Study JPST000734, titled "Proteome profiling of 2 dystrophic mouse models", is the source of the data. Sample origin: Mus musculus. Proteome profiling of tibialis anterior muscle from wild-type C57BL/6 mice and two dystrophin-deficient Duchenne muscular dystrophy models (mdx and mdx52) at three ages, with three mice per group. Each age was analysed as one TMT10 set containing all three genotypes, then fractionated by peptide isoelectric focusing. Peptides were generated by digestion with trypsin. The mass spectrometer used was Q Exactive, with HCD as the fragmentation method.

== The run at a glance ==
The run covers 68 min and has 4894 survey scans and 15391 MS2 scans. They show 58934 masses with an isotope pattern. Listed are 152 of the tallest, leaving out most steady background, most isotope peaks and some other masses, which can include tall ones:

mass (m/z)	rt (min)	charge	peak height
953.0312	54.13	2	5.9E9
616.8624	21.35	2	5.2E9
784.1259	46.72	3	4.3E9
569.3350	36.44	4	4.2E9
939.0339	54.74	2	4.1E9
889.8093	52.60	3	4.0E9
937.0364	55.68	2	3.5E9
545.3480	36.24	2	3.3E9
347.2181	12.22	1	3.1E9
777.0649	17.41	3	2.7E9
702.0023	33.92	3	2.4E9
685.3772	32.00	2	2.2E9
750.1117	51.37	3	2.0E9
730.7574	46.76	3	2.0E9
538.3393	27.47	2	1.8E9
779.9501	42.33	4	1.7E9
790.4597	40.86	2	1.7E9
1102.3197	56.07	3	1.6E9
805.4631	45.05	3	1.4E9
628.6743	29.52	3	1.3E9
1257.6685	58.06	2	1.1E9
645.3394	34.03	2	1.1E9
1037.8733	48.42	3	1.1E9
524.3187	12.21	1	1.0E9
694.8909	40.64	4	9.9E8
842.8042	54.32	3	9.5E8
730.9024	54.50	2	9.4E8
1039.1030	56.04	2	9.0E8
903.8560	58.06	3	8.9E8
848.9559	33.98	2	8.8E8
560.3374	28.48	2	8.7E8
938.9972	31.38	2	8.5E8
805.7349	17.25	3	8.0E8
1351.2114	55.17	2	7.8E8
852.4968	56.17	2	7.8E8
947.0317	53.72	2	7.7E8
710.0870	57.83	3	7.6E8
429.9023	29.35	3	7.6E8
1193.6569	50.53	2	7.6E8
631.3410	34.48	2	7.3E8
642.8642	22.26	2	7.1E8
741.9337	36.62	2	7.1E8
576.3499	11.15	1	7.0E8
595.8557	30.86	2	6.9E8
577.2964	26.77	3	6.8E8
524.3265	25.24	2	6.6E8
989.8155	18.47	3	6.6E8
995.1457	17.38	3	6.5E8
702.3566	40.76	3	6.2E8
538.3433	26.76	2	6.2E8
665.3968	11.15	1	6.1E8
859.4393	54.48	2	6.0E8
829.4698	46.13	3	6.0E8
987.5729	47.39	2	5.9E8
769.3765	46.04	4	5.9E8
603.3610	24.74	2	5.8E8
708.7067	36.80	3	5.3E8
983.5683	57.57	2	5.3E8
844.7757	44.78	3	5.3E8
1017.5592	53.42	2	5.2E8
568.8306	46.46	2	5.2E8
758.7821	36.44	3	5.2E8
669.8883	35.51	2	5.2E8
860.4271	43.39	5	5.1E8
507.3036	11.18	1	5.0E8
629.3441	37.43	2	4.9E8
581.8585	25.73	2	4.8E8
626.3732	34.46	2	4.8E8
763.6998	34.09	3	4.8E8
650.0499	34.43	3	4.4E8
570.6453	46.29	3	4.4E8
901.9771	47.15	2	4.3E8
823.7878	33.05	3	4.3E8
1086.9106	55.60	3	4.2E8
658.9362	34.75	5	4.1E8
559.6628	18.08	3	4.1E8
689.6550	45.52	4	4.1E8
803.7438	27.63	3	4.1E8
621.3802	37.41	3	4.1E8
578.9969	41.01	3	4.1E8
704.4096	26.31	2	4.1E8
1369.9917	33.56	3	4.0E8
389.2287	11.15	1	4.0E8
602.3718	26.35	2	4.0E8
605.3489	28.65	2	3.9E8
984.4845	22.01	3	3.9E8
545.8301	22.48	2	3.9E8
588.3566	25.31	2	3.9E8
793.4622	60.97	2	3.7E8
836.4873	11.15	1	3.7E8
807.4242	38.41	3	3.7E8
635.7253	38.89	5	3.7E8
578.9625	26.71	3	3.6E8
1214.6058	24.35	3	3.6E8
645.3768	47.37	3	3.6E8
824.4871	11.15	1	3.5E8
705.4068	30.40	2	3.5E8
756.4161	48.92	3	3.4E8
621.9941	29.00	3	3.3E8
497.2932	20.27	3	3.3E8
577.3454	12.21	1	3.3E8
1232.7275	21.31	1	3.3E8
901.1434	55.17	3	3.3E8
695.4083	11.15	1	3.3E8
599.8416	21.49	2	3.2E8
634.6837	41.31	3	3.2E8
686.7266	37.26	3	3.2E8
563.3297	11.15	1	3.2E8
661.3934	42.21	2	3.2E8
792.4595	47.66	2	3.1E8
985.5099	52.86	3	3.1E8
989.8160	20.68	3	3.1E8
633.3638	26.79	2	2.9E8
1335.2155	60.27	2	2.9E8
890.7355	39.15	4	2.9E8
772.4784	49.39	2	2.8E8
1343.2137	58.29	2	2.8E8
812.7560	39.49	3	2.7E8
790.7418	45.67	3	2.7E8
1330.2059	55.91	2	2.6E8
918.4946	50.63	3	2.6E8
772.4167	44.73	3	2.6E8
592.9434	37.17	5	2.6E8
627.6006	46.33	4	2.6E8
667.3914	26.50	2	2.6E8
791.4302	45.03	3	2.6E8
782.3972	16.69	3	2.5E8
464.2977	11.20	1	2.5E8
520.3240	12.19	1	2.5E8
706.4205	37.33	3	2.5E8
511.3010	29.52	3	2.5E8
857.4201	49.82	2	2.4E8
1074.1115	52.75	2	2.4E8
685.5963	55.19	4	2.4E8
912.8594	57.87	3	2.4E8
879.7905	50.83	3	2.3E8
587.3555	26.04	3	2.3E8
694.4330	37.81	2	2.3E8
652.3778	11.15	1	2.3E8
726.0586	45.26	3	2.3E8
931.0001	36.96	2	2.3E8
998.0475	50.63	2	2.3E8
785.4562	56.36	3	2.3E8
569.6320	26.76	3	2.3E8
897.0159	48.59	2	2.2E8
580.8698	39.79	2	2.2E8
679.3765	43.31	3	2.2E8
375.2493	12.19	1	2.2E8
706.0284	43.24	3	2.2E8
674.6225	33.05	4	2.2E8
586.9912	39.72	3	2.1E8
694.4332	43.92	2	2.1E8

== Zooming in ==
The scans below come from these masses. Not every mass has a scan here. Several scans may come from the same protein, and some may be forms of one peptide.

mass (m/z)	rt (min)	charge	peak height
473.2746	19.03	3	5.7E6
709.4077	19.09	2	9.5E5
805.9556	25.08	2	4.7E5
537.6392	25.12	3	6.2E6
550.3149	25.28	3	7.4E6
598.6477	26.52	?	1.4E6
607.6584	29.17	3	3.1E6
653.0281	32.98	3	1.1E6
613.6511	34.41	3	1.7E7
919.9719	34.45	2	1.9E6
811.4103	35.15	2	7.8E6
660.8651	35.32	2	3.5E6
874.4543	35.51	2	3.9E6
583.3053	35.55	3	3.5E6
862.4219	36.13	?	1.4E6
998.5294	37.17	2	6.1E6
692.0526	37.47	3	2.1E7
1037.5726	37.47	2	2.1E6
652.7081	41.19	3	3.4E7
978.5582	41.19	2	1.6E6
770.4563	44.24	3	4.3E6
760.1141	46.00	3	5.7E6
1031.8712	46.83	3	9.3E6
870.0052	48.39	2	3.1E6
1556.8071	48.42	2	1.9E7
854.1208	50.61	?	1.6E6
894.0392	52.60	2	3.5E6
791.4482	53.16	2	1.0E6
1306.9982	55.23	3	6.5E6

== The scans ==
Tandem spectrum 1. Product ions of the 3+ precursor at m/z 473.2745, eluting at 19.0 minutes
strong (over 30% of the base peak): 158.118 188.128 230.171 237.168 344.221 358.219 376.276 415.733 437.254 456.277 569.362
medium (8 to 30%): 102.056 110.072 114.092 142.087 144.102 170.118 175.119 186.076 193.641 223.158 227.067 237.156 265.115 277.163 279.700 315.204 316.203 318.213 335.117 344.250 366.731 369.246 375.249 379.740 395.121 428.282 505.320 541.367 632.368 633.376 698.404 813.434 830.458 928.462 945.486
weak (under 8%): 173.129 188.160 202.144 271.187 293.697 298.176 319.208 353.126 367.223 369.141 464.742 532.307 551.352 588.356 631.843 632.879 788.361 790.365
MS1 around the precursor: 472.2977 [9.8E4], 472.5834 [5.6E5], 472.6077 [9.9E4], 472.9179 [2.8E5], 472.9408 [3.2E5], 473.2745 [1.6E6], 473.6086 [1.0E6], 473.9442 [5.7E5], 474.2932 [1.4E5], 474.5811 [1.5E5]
Peak identities: 102.056 [imm(E)], 193.641 [b(1)^2], 230.171 [intact tag], 237.156 [b(2)^2], 237.168 [y(2)^2], 293.697 [b(3)^2], 358.219 [b(4)^2], 376.276 [y(1)], 415.733 [b(5)^2], 456.277 [b(2)-NH3], 464.742 [y(6)-NH3^2], 569.362 [b(3)-NH3], 588.356 [y(3)], 698.404 [b(4)-NH3], 813.434 [b(5)-NH3], 830.458 [b(5)], 928.462 [b(6)-NH3], 945.486 [b(6)]
Sequence: [+229.1629]-RSLEDDPK[+229.1629]
Posterior probability: 99%
Also possible: none in contention
Protein: Nebulin (Neb, A0A571BF58)

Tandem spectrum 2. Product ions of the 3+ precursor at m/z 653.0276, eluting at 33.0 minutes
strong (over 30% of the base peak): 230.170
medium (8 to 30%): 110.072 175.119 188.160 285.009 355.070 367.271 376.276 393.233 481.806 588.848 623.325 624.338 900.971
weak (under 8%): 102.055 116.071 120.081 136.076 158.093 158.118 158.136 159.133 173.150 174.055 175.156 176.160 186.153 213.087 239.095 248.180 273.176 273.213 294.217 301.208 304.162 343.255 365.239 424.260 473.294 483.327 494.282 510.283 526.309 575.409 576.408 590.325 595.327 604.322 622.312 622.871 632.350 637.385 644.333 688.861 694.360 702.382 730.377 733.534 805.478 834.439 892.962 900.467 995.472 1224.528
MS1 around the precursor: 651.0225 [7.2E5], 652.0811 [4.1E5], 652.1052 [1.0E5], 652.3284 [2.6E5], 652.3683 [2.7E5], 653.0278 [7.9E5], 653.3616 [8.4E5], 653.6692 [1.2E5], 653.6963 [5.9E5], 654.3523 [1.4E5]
Peak identities: 102.055 [imm(E)], 136.076 [imm(Y)], 230.170 [intact tag], 365.239 [a(1)], 367.271 [y(2)^2], 376.276 [y(1)], 393.233 [b(1)], 473.294 [y(4)-NH3^2], 481.806 [y(4)^2], 494.282 [b(2)], 595.327 [a(3)], 623.325 [b(3)], 694.360 [b(4)], 733.534 [y(2)], 995.472 [b(6)], 1224.528 [b(8)]
Sequence: [+229.1629]-YTEAWDNDK[+229.1629]K[+229.1629]
Posterior probability: 99%
Also possible: none in contention
Protein: Nebulin (Neb, A0A571BF58)

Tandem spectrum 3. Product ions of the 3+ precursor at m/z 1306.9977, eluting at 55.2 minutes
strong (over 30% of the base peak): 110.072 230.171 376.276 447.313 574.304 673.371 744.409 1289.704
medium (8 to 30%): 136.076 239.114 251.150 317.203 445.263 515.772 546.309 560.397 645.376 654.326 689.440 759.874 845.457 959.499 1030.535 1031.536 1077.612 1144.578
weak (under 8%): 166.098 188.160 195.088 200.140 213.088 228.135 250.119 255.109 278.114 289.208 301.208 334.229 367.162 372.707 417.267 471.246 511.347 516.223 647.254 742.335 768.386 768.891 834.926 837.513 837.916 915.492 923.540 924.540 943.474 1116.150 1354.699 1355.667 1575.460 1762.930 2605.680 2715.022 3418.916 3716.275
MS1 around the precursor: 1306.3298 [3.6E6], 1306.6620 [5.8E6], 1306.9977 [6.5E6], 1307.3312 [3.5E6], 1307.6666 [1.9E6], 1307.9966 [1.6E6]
Peak identities: 110.072 [imm(H)], 136.076 [imm(Y)], 213.088 [int PD], 230.171 [intact tag], 239.114 [int HT], 250.119 [int NY-CO], 251.150 [int IH], 278.114 [int NY], 289.208 [a(1)], 317.203 [b(1)], 376.276 [y(1)], 417.267 [a(2)], 445.263 [b(2)], 447.313 [y(2)], 516.223 [int HTYN], 546.309 [a(3)], 560.397 [y(3)], 574.304 [b(3)], 645.376 [a(4)], 673.371 [b(4)], 689.440 [y(4)], 744.409 [b(5)], 837.916 [b(13)-NH3^2], 845.457 [b(6)], 923.540 [y(6)], 924.540 [y(6) 13C], 959.499 [b(7)], 1030.535 [b(8)], 1031.536 [b(8) 13C], 1144.578 [b(9)]
Sequence: [+229.1629]-SQEVATNANYRN[+0.9840]IIHTYNM[+15.9949]LPDAMSFELAK[+229.1629] at M+2
Posterior probability: 40%
Also possible: [+229.1629]-SQEVATNANYRNIIHTYN[+0.9840]M[+15.9949]LPDAMSFELAK[+229.1629] at M+2 (prob. 40%); [+229.1629]-SQEVATNANYRNIIHTYNMLPDAM[+15.9949]SFELAK[+229.1629] at M+3 (prob. 5%); something unlisted (prob. 15%)
Protein: Nebulin (Neb, A0A571BF58)

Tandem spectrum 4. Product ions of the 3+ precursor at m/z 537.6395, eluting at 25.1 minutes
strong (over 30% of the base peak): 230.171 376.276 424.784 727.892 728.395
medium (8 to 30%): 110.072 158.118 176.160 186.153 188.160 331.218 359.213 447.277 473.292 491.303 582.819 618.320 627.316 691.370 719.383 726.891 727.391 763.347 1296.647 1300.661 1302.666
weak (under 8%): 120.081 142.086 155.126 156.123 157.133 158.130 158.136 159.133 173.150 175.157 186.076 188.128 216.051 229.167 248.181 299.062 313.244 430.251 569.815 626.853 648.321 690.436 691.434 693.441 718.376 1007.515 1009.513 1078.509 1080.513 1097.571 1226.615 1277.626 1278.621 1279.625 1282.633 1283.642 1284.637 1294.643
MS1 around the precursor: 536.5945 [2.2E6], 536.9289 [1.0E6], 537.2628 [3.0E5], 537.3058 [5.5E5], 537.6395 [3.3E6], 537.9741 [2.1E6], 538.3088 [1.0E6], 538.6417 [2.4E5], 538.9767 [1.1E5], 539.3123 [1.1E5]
Peak identities: 230.171 [intact tag], 331.218 [a(1)], 359.213 [b(1)], 376.276 [y(1)], 424.784 [y(3)^2], 430.251 [b(2)], 473.292 [y(2)-H2O], 491.303 [y(2)], 582.819 [y(5)-NH3^2], 618.320 [b(6)^2], 626.853 [y(6)^2], 648.321 [b(3)], 763.347 [b(4)]
Sequence: [+229.1629]-EAW[+31.9898]DK[+229.1629]DK[+229.1629]
Posterior probability: 90%
Also possible: none in contention
Protein: Nebulin (Neb, A0A571BF58)

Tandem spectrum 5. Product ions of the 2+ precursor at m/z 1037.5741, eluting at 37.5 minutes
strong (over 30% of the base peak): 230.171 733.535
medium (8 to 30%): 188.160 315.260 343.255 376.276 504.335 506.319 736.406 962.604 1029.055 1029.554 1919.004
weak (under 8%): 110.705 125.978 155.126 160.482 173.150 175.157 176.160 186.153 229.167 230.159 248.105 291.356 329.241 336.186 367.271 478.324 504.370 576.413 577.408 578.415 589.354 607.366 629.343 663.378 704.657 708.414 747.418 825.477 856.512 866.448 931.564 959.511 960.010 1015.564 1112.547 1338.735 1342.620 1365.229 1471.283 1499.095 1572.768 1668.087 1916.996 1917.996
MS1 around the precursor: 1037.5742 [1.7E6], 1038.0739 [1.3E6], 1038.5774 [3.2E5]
Against scan 2, this peptide measures about 117.07 Da heavier. Recurring here: that scan's y(1) and y(2). Moved by the same mass: scan 2's b(6) to 1112.547 (b(7) here).
Peak identities: 230.171 [intact tag], 315.260 [a(1)], 343.255 [b(1)], 376.276 [y(1)], 478.324 [a(2)], 506.319 [b(2)], 589.354 [b(3)-H2O], 607.366 [b(3)], 708.414 [a(4)], 733.535 [y(2)], 736.406 [b(4)], 866.448 [y(10)^2], 962.604 [y(4)], 1029.055 [precursor-NH3^2], 1029.554 [precursor-NH3^2 13C], 1112.547 [b(7)], 1338.735 [y(7)]
Sequence: [+229.1629]-LYTEAW[+3.9949]DNDK[+229.1629]K[+229.1629]
Posterior probability: 85%
Also possible: something unlisted (prob. 15%)
Protein: Nebulin (Neb, A0A571BF58)

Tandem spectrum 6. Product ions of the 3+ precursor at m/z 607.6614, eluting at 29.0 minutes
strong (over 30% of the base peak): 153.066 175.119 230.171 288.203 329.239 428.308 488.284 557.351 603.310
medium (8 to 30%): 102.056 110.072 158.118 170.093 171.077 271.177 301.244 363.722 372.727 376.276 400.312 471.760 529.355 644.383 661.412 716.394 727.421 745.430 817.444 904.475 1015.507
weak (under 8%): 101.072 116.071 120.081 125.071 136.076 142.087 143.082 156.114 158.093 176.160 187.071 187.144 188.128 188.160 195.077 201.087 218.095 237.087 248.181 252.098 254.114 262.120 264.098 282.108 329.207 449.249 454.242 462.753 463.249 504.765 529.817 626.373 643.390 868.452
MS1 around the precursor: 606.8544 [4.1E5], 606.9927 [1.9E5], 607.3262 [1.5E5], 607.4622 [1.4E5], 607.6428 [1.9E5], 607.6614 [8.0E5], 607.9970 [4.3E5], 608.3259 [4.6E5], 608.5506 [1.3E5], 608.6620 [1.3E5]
Peak identities: 101.072 [imm(Q)], 102.056 [imm(E)], 158.093 [y(1)-NH3], 175.119 [y(1)], 187.071 [int DA], 201.087 [int AE], 230.171 [intact tag], 271.177 [y(2)-NH3], 288.203 [y(2)], 301.244 [a(1)], 329.239 [b(1)], 400.312 [a(2)], 428.308 [b(2)], 488.284 [y(4)], 529.355 [a(3)], 557.351 [b(3)], 603.310 [y(5)], 716.394 [y(6)], 817.444 [y(7)], 904.475 [y(8)], 1015.507 [y(9)-NH3]
Sequence: [+229.1629]-VVETMQSTLDAEIR
Posterior probability: 99%
Also possible: none in contention
Protein: Myosin-8 (Myh8, P13542)

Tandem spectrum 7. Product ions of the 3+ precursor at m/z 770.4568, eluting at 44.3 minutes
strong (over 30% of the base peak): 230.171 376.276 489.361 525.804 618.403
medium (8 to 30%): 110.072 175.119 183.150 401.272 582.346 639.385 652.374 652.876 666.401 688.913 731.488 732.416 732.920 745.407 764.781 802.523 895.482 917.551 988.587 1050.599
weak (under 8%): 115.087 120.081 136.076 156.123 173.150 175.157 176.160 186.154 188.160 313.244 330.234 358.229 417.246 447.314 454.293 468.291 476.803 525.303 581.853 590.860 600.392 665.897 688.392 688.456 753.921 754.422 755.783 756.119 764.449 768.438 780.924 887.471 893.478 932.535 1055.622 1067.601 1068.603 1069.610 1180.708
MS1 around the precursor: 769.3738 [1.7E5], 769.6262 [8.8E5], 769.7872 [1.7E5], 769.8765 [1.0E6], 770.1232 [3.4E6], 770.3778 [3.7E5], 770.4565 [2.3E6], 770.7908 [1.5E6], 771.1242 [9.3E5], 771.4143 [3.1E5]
Peak identities: 136.076 [imm(Y)], 230.171 [intact tag], 330.234 [a(1)], 358.229 [b(1)], 376.276 [y(1)], 468.291 [b(4)^2], 489.361 [y(2)], 525.804 [b(5)^2], 582.346 [b(6)^2], 600.392 [y(3)-H2O], 618.403 [y(3)], 731.488 [y(4)], 768.438 [y(11)^2], 802.523 [y(5)], 917.551 [y(6)], 988.587 [y(7)], 1050.599 [b(5)]
Sequence: [+229.1629]-QK[+229.1629]GYDLRADAIEIK[+229.1629] at M+2
Posterior probability: 90%
Also possible: none in contention
Protein: Nebulin (Neb, A0A571BF58)

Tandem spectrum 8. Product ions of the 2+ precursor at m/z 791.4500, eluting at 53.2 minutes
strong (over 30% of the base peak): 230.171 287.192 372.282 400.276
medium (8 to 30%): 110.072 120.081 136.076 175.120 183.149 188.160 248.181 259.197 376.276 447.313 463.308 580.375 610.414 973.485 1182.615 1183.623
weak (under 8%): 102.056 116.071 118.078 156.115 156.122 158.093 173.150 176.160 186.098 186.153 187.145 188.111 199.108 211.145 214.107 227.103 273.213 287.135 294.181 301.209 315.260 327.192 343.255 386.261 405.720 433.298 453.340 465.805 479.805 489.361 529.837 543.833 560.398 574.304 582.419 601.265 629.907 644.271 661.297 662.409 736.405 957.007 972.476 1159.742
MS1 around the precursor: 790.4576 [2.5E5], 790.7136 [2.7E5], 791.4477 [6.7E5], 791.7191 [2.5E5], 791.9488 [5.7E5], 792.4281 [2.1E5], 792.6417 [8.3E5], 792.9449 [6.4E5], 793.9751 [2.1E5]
Peak identities: 102.056 [imm(E)], 158.093 [y(1)-NH3], 175.120 [y(1)], 230.171 [intact tag], 259.197 [a(1)], 287.135 [y(2)-NH3], 287.192 [b(1)], 372.282 [a(2)], 400.276 [b(2)], 582.419 [a(4)], 610.414 [b(4)], 644.271 [y(5)-NH3], 661.297 [y(5)], 972.476 [y(8)], 1182.615 [y(10)], 1183.623 [y(10) 13C]
Sequence: [+229.1629]-GIPIPITPEMER
Posterior probability: 90%
Also possible: none in contention
Protein: Nebulin (Neb, A0A571BF58)

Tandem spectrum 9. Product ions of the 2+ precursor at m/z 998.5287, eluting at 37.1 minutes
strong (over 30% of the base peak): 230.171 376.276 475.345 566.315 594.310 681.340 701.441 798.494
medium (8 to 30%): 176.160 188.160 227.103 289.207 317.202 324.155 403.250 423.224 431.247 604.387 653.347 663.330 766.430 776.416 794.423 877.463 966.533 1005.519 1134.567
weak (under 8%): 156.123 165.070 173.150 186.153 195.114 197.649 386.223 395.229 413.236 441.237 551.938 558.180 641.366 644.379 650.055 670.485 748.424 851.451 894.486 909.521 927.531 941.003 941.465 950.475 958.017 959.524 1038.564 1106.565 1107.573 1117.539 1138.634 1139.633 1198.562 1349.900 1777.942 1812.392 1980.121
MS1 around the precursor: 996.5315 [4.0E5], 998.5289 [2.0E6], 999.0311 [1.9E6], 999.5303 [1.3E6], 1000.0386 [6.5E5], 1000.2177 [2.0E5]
Peak identities: 195.114 [int PP], 227.103 [int EP], 230.171 [intact tag], 289.207 [a(1)], 317.202 [b(1)], 324.155 [int EPP], 376.276 [y(1)], 403.250 [a(2)], 413.236 [b(2)-H2O], 423.224 [int PPEV], 431.247 [b(2)], 475.345 [y(2)], 566.315 [a(3)], 594.310 [b(3)], 604.387 [y(3)], 653.347 [a(4)], 663.330 [b(4)-H2O], 681.340 [b(4)], 701.441 [y(4)], 766.430 [a(5)], 776.416 [b(5)-H2O], 794.423 [b(5)], 798.494 [y(5)], 877.463 [b(6)-CH4SO], 909.521 [y(6)-H2O], 927.531 [y(6)], 941.465 [b(6)], 966.533 [precursor-CH4SO^2], 1005.519 [b(7)-CH4SO], 1038.564 [y(7)-NH3], 1134.567 [b(8)-CH4SO], 1138.634 [y(8)-CH4SO], 1139.633 [y(8)-CH4SO 13C], 1198.562 [b(8)]
Sequence: [+229.1629]-SNYSIM[+15.9949]QEPPEVK[+229.1629]
Posterior probability: 99%
Also possible: none in contention
Protein: Nebulin (Neb, A0A571BF58)

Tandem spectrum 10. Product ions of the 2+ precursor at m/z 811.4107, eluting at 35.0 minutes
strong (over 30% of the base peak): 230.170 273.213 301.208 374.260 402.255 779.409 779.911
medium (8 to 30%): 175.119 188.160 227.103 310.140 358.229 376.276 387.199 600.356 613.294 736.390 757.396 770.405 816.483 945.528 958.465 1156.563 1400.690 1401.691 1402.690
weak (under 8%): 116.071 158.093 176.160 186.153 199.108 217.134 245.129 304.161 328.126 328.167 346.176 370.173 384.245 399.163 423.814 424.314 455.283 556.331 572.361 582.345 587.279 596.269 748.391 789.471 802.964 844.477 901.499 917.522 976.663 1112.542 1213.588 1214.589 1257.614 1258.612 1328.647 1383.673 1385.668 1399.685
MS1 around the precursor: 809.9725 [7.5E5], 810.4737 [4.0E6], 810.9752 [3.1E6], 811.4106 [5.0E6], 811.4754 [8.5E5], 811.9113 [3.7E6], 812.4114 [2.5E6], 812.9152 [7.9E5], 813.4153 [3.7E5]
Peak identities: 158.093 [y(1)-NH3], 175.119 [y(1)], 230.170 [intact tag], 273.213 [a(1)], 301.208 [b(1)], 304.161 [y(2)], 328.167 [int TPF-H2O], 346.176 [int TPF], 374.260 [a(2)], 384.245 [b(2)-H2O], 387.199 [y(3)-CH4SO], 402.255 [b(2)], 572.361 [a(4)], 582.345 [b(4)-H2O], 600.356 [b(4)], 613.294 [y(5)-CH4SO], 779.409 [precursor-CH4SO^2], 779.911 [precursor-CH4SO^2 13C], 816.483 [a(6)], 844.477 [b(6)], 945.528 [b(7)], 958.465 [y(8)-CH4SO], 1156.563 [y(10)-CH4SO], 1257.614 [y(11)-CH4SO], 1258.612 [y(11)-CH4SO 13C]
Sequence: [+229.1629]-ATPTPFTPEM[+15.9949]ER
Posterior probability: 99%
Also possible: none in contention
Protein: Nebulin (Neb, A0A571BF58)

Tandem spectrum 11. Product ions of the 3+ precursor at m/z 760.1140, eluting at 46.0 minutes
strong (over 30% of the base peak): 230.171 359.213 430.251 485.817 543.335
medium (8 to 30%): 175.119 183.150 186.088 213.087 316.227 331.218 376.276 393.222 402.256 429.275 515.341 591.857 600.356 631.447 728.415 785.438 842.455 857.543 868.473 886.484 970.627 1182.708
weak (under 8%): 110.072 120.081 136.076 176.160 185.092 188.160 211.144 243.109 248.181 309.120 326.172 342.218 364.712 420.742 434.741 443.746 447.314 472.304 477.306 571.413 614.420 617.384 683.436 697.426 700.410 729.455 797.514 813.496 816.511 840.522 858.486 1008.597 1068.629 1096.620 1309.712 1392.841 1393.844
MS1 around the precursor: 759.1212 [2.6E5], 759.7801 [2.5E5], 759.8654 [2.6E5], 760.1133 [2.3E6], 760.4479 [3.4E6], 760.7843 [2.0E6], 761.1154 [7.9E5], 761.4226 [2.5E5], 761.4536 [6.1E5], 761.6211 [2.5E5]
Peak identities: 175.119 [y(1)], 183.150 [int PI-CO], 185.092 [int PD-CO], 186.088 [int GQ], 211.144 [int PI], 213.087 [int PD], 230.171 [intact tag], 243.109 [int GQG], 316.227 [y(3)^2], 326.172 [int IPD], 331.218 [a(1)], 359.213 [b(1)], 402.256 [a(2)], 429.275 [y(5)^2], 430.251 [b(2)], 477.306 [y(6)-NH3^2], 485.817 [y(6)^2], 515.341 [a(3)], 543.335 [b(3)], 591.857 [y(8)^2], 600.356 [b(4)], 614.420 [y(3)-NH3], 631.447 [y(3)], 728.415 [b(5)], 785.438 [b(6)], 840.522 [y(5)-NH3], 857.543 [y(5)], 858.486 [a(7)], 868.473 [b(7)-H2O], 886.484 [b(7)], 970.627 [y(6)], 1068.629 [y(7)-NH3], 1096.620 [b(9)], 1182.708 [y(8)], 1392.841 [y(10)], 1393.844 [y(10) 13C]
Sequence: [+229.1629]-EAIGQGTPIPDLPEVK[+229.1629]R
Posterior probability: 99%
Also possible: none in contention
Protein: Nebulin (Neb, A0A571BF58)

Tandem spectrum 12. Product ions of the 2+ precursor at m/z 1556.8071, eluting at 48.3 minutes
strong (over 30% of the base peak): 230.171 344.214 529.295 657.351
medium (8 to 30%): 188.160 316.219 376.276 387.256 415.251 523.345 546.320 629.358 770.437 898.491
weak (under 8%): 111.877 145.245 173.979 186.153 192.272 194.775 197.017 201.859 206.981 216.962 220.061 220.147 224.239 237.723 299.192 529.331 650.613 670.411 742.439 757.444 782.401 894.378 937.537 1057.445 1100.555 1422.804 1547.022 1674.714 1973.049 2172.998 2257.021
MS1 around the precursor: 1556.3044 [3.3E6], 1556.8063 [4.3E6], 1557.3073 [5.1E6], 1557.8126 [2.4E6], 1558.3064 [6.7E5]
Peak identities: 230.171 [intact tag], 316.219 [a(1)], 344.214 [b(1)], 376.276 [y(1)], 387.256 [a(2)], 415.251 [b(2)], 523.345 [y(2)], 529.295 [b(3)], 629.358 [a(4)], 657.351 [b(4)], 670.411 [y(3)], 742.439 [a(5)], 757.444 [y(4)], 770.437 [b(5)], 898.491 [b(6)], 1100.555 [b(8)]
Sequence: [+229.1629]-NANQIQSDNVYK[+229.1629]DEYNSFFK[+229.1629] at M+1
Posterior probability: 98%
Also possible: none in contention
Protein: Nebulin (Neb, A0A571BF58)

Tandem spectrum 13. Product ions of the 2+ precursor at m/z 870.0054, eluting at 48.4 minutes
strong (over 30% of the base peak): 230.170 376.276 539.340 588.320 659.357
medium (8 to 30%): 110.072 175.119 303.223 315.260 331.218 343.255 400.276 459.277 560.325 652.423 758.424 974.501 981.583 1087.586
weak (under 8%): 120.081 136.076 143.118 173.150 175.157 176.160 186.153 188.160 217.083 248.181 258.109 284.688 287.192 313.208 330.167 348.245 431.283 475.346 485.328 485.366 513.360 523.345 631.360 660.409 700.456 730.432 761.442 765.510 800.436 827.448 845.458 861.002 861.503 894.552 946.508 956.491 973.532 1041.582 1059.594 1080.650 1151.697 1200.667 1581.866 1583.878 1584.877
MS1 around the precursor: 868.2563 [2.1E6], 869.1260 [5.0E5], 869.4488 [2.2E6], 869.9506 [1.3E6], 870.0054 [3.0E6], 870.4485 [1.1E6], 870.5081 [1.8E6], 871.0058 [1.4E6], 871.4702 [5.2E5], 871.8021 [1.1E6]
Peak identities: 136.076 [imm(Y)], 217.083 [int SE], 230.170 [intact tag], 258.109 [int QE], 303.223 [a(1)], 330.167 [int SEL], 331.218 [b(1)], 376.276 [y(1)], 431.283 [a(2)], 459.277 [b(2)], 539.340 [y(2)], 560.325 [a(3)], 588.320 [b(3)], 631.360 [a(4)], 652.423 [y(3)], 659.357 [b(4)], 730.432 [a(5)], 758.424 [b(5)], 765.510 [y(4)], 827.448 [b(6)-H2O], 845.458 [b(6)], 861.002 [precursor-H2O^2], 861.503 [precursor-H2O^2 13C], 894.552 [y(5)], 946.508 [a(7)], 956.491 [b(7)-H2O], 974.501 [b(7)], 981.583 [y(6)], 1059.594 [a(8)], 1080.650 [y(7)], 1087.586 [b(8)], 1151.697 [y(8)], 1200.667 [b(9)]
Sequence: [+229.1629]-TQEAVSELIYK[+229.1629]
Posterior probability: 99%
Also possible: none in contention
Protein: Nebulin (Neb, A0A571BF58)

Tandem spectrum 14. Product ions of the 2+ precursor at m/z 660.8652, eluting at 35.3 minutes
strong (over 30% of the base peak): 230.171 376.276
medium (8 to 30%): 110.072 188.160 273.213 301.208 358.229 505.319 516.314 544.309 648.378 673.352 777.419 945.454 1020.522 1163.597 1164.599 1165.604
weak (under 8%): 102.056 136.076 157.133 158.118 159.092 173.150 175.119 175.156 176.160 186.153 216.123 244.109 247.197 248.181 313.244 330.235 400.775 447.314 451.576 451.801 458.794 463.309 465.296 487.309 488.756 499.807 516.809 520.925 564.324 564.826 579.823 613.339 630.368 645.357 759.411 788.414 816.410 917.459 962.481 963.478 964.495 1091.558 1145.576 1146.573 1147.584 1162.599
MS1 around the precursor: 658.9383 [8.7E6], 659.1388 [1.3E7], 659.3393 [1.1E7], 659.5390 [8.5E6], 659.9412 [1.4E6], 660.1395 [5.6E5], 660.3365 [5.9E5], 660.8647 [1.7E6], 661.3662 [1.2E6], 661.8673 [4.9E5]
Peak identities: 102.056 [imm(E)], 159.092 [imm(W)], 230.171 [intact tag], 244.109 [int GW], 273.213 [a(1)], 301.208 [b(1)], 330.235 [a(2)], 358.229 [b(2)], 376.276 [y(1)], 487.309 [y(2)-H2O], 505.319 [y(2)], 516.314 [a(3)], 544.309 [b(3)], 630.368 [y(3)-H2O], 645.357 [a(4)], 648.378 [y(3)], 673.352 [b(4)], 759.411 [y(4)-H2O], 777.419 [y(4)], 788.414 [a(5)], 816.410 [b(5)], 917.459 [a(6)], 945.454 [b(6)], 1020.522 [y(6)]
Sequence: [+229.1629]-AGWEE[+14.0157]EK[+229.1629]
Posterior probability: 90%
Also possible: none in contention
Protein: Nebulin (Neb, A0A571BF58)

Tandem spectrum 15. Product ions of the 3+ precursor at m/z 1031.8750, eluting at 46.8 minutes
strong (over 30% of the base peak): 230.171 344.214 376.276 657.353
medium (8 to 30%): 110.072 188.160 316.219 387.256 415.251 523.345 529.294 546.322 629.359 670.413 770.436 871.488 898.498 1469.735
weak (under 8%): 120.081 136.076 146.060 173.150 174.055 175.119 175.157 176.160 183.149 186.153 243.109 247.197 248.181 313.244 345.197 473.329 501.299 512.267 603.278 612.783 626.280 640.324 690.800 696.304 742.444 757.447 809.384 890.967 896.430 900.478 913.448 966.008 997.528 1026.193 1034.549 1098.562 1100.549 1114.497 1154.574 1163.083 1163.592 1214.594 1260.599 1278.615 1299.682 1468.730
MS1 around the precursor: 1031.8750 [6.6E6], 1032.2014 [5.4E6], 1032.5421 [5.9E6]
Peak identities: 120.081 [imm(F)], 136.076 [imm(Y)], 230.171 [intact tag], 243.109 [int NQ], 316.219 [a(1)], 344.214 [b(1)], 376.276 [y(1)], 387.256 [a(2)], 415.251 [b(2)], 501.299 [a(3)], 512.267 [b(3)-NH3], 523.345 [y(2)], 529.294 [b(3)], 629.359 [a(4)], 640.324 [b(4)-NH3], 657.353 [b(4)], 670.413 [y(3)], 742.444 [a(5)], 757.447 [y(4)], 770.436 [b(5)], 871.488 [y(5)], 890.967 [y(10)^2], 898.498 [b(6)], 966.008 [b(13)^2], 997.528 [y(12)^2], 1026.193 [precursor-NH3^3], 1034.549 [y(6)], 1098.562 [y(14)^2], 1100.549 [b(8)], 1163.592 [y(7)], 1214.594 [b(9)], 1260.599 [y(8)]
Sequence: [+229.1629]-NANQIQSDNVYK[+229.1629]D[-18.0106]EYNSFFK[+229.1629]
Posterior probability: 85%
Also possible: something unlisted (prob. 15%)
Protein: Nebulin (Neb, A0A571BF58)

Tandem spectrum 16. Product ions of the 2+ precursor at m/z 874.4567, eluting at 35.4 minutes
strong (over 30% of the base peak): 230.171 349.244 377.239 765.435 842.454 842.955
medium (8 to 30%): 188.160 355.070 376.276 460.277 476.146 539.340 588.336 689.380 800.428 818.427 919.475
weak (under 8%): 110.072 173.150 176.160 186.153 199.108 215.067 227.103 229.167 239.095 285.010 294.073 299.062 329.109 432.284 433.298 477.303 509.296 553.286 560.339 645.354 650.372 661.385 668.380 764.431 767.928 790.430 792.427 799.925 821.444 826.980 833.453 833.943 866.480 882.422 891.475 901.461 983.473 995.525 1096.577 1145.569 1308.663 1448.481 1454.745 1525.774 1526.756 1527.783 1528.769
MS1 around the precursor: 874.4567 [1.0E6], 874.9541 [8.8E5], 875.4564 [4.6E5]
Peak identities: 230.171 [intact tag], 349.244 [a(1)], 376.276 [y(1)], 377.239 [b(1)], 460.277 [b(2)-CH4SO], 539.340 [y(2)], 588.336 [b(3)-CH4SO], 650.372 [y(3)-H2O], 668.380 [y(3)], 689.380 [b(4)-CH4SO], 765.435 [y(4)], 818.427 [b(5)-CH4SO], 842.454 [precursor-CH4SO^2], 842.955 [precursor-CH4SO^2 13C], 866.480 [y(5)], 882.422 [b(5)], 919.475 [b(6)-CH4SO], 983.473 [b(6)], 995.525 [y(6)], 1096.577 [y(7)], 1145.569 [b(8)-CH4SO]
Sequence: [+229.1629]-FM[+15.9949]QTETPEYK[+229.1629]
Posterior probability: 99%
Also possible: none in contention
Protein: Nebulin (Neb, A0A571BF58)

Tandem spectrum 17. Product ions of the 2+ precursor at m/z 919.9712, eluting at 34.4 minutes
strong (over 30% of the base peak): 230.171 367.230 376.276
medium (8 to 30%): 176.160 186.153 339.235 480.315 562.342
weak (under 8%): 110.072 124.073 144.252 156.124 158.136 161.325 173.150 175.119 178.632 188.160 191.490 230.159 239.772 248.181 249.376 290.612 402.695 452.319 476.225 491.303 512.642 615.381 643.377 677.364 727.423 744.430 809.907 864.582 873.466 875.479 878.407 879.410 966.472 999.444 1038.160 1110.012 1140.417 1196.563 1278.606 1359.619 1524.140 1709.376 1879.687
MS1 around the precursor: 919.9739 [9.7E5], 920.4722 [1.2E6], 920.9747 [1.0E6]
Peak identities: 110.072 [imm(H)], 230.171 [intact tag], 339.235 [a(1)], 367.230 [b(1)], 376.276 [y(1)], 452.319 [a(2)], 480.315 [b(2)], 491.303 [y(2)], 562.342 [y(3)], 615.381 [a(3)], 643.377 [b(3)], 677.364 [y(4)], 744.430 [b(4)], 873.466 [b(5)], 878.407 [y(5)-NH3], 879.410 [y(5)-NH3 13C], 966.472 [y(6)], 1196.563 [y(8)], 1359.619 [y(9)]
Sequence: [+229.1629]-HLYTEAW[+31.9898]DADK[+229.1629]
Posterior probability: 90%
Also possible: none in contention
Protein: Nebulin (Neb, A0A571BF58)

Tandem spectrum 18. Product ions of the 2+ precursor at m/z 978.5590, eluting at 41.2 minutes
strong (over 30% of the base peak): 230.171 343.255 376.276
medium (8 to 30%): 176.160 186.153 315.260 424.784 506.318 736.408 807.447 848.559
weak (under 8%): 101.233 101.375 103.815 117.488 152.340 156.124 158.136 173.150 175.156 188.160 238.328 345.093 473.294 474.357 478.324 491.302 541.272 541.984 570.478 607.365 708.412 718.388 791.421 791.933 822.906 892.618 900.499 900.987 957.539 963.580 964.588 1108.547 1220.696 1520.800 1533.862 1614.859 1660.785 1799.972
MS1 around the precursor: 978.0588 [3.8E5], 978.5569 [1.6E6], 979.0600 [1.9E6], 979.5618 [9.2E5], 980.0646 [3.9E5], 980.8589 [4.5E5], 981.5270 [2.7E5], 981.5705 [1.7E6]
Against scan 4, this peptide measures about 345.21 Da heavier. Recurring here: scan 4's y(1) and y(2). Shifted by that mass: scan 4's b(4) to 1108.547 (b(7) here).
Peak identities: 230.171 [intact tag], 315.260 [a(1)], 343.255 [b(1)], 376.276 [y(1)], 473.294 [y(2)-H2O], 478.324 [a(2)], 491.302 [y(2)], 506.318 [b(2)], 607.365 [b(3)], 708.412 [a(4)], 736.408 [b(4)], 807.447 [b(5)], 848.559 [y(3)], 963.580 [y(4)], 964.588 [y(4) 13C], 1108.547 [b(7)], 1220.696 [y(6)]
Sequence: [+229.1629]-LYTEAWDK[+229.1629]DK[+229.1629]
Posterior probability: 99%
Also possible: none in contention
Protein: Nebulin (Neb, A0A571BF58)

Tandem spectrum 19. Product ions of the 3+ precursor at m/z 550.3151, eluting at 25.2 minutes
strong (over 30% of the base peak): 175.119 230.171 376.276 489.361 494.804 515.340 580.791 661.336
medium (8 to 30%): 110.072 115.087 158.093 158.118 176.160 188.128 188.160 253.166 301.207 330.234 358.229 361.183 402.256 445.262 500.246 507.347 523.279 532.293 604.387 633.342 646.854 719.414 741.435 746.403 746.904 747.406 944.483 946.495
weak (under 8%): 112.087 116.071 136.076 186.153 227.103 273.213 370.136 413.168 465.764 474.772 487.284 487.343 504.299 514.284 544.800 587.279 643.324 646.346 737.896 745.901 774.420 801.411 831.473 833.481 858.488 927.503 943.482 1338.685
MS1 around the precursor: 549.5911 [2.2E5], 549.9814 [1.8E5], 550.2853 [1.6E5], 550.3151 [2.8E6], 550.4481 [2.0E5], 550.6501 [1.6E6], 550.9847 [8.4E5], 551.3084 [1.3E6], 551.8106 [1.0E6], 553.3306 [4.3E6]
Peak identities: 112.087 [imm(R-NH3)], 230.171 [intact tag], 330.234 [a(1)], 358.229 [b(1)], 376.276 [y(1)], 445.262 [b(2)], 465.764 [b(6)^2], 489.361 [y(2)], 494.804 [y(6)^2], 500.246 [int IRDD], 504.299 [a(3)], 514.284 [b(3)-H2O], 523.279 [b(7)^2], 532.293 [b(3)], 580.791 [b(8)^2], 604.387 [y(3)], 633.342 [a(4)], 643.324 [b(4)-H2O], 661.336 [b(4)], 719.414 [y(4)], 774.420 [b(5)], 858.488 [y(5)-NH3]
Sequence: [+229.1629]-QSSEIRDDIK[+229.1629]
Posterior probability: 99%
Also possible: none in contention
Protein: Nebulin (Neb, A0A571BF58)

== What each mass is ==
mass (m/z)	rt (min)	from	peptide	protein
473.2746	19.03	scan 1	[+229.1629]-RSLEDDPK[+229.1629]	Neb
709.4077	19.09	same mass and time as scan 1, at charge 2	[+229.1629]-RSLEDDPK[+229.1629]	Neb
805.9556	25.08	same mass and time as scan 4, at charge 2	[+229.1629]-EAW[+31.9898]DK[+229.1629]DK[+229.1629]	Neb
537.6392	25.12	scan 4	[+229.1629]-EAW[+31.9898]DK[+229.1629]DK[+229.1629]	Neb
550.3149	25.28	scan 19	[+229.1629]-QSSEIRDDIK[+229.1629]	Neb
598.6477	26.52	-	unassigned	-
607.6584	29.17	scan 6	[+229.1629]-VVETMQSTLDAEIR	Myh8
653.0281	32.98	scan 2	[+229.1629]-YTEAWDNDK[+229.1629]K[+229.1629]	Neb
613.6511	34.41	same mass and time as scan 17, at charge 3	[+229.1629]-HLYTEAW[+31.9898]DADK[+229.1629]	Neb
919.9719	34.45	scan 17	[+229.1629]-HLYTEAW[+31.9898]DADK[+229.1629]	Neb
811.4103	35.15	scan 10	[+229.1629]-ATPTPFTPEM[+15.9949]ER	Neb
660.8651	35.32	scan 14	[+229.1629]-AGWEE[+14.0157]EK[+229.1629]	Neb
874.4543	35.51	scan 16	[+229.1629]-FM[+15.9949]QTETPEYK[+229.1629]	Neb
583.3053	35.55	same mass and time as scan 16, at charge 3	[+229.1629]-FM[+15.9949]QTETPEYK[+229.1629]	Neb
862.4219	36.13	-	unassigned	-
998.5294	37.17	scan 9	[+229.1629]-SNYSIM[+15.9949]QEPPEVK[+229.1629]	Neb
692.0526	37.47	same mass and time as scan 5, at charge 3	[+229.1629]-LYTEAW[+3.9949]DNDK[+229.1629]K[+229.1629]	Neb
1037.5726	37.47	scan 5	[+229.1629]-LYTEAW[+3.9949]DNDK[+229.1629]K[+229.1629]	Neb
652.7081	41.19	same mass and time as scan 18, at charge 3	[+229.1629]-LYTEAWDK[+229.1629]DK[+229.1629]	Neb
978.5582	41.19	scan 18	[+229.1629]-LYTEAWDK[+229.1629]DK[+229.1629]	Neb
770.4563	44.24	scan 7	[+229.1629]-QK[+229.1629]GYDLRADAIEIK[+229.1629] at M+2	Neb
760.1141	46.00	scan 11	[+229.1629]-EAIGQGTPIPDLPEVK[+229.1629]R	Neb
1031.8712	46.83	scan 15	[+229.1629]-NANQIQSDNVYK[+229.1629]D[-18.0106]EYNSFFK[+229.1629]	Neb
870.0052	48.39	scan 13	[+229.1629]-TQEAVSELIYK[+229.1629]	Neb
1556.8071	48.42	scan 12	[+229.1629]-NANQIQSDNVYK[+229.1629]DEYNSFFK[+229.1629] at M+1	Neb
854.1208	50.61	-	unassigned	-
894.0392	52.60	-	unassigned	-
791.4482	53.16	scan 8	[+229.1629]-GIPIPITPEMER	Neb
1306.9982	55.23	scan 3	[+229.1629]-SQEVATNANYRN[+0.9840]IIHTYNM[+15.9949]LPDAMSFELAK[+229.1629] at M+2 (modification uncertain)	Neb

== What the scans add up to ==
- Scans 1, 2, 3, 4, 5, 7, 8, 9, 10, 11, 12, 13, 14, 15, 16, 17, 18 and 19: 17 peptides of Nebulin (Neb, A0A571BF58). These scans cover residues 320-329, 1421-1440, 1781-1787, 1830-1837, 1879-1908, 2477-2483, 2960-2969, 3689-3699, 3931-3941, 4220-4233, 4894-4903, 5771-5781, 6459-6471, 6946-6962, 7075-7086 and 7199-7210 of its 7523 residues.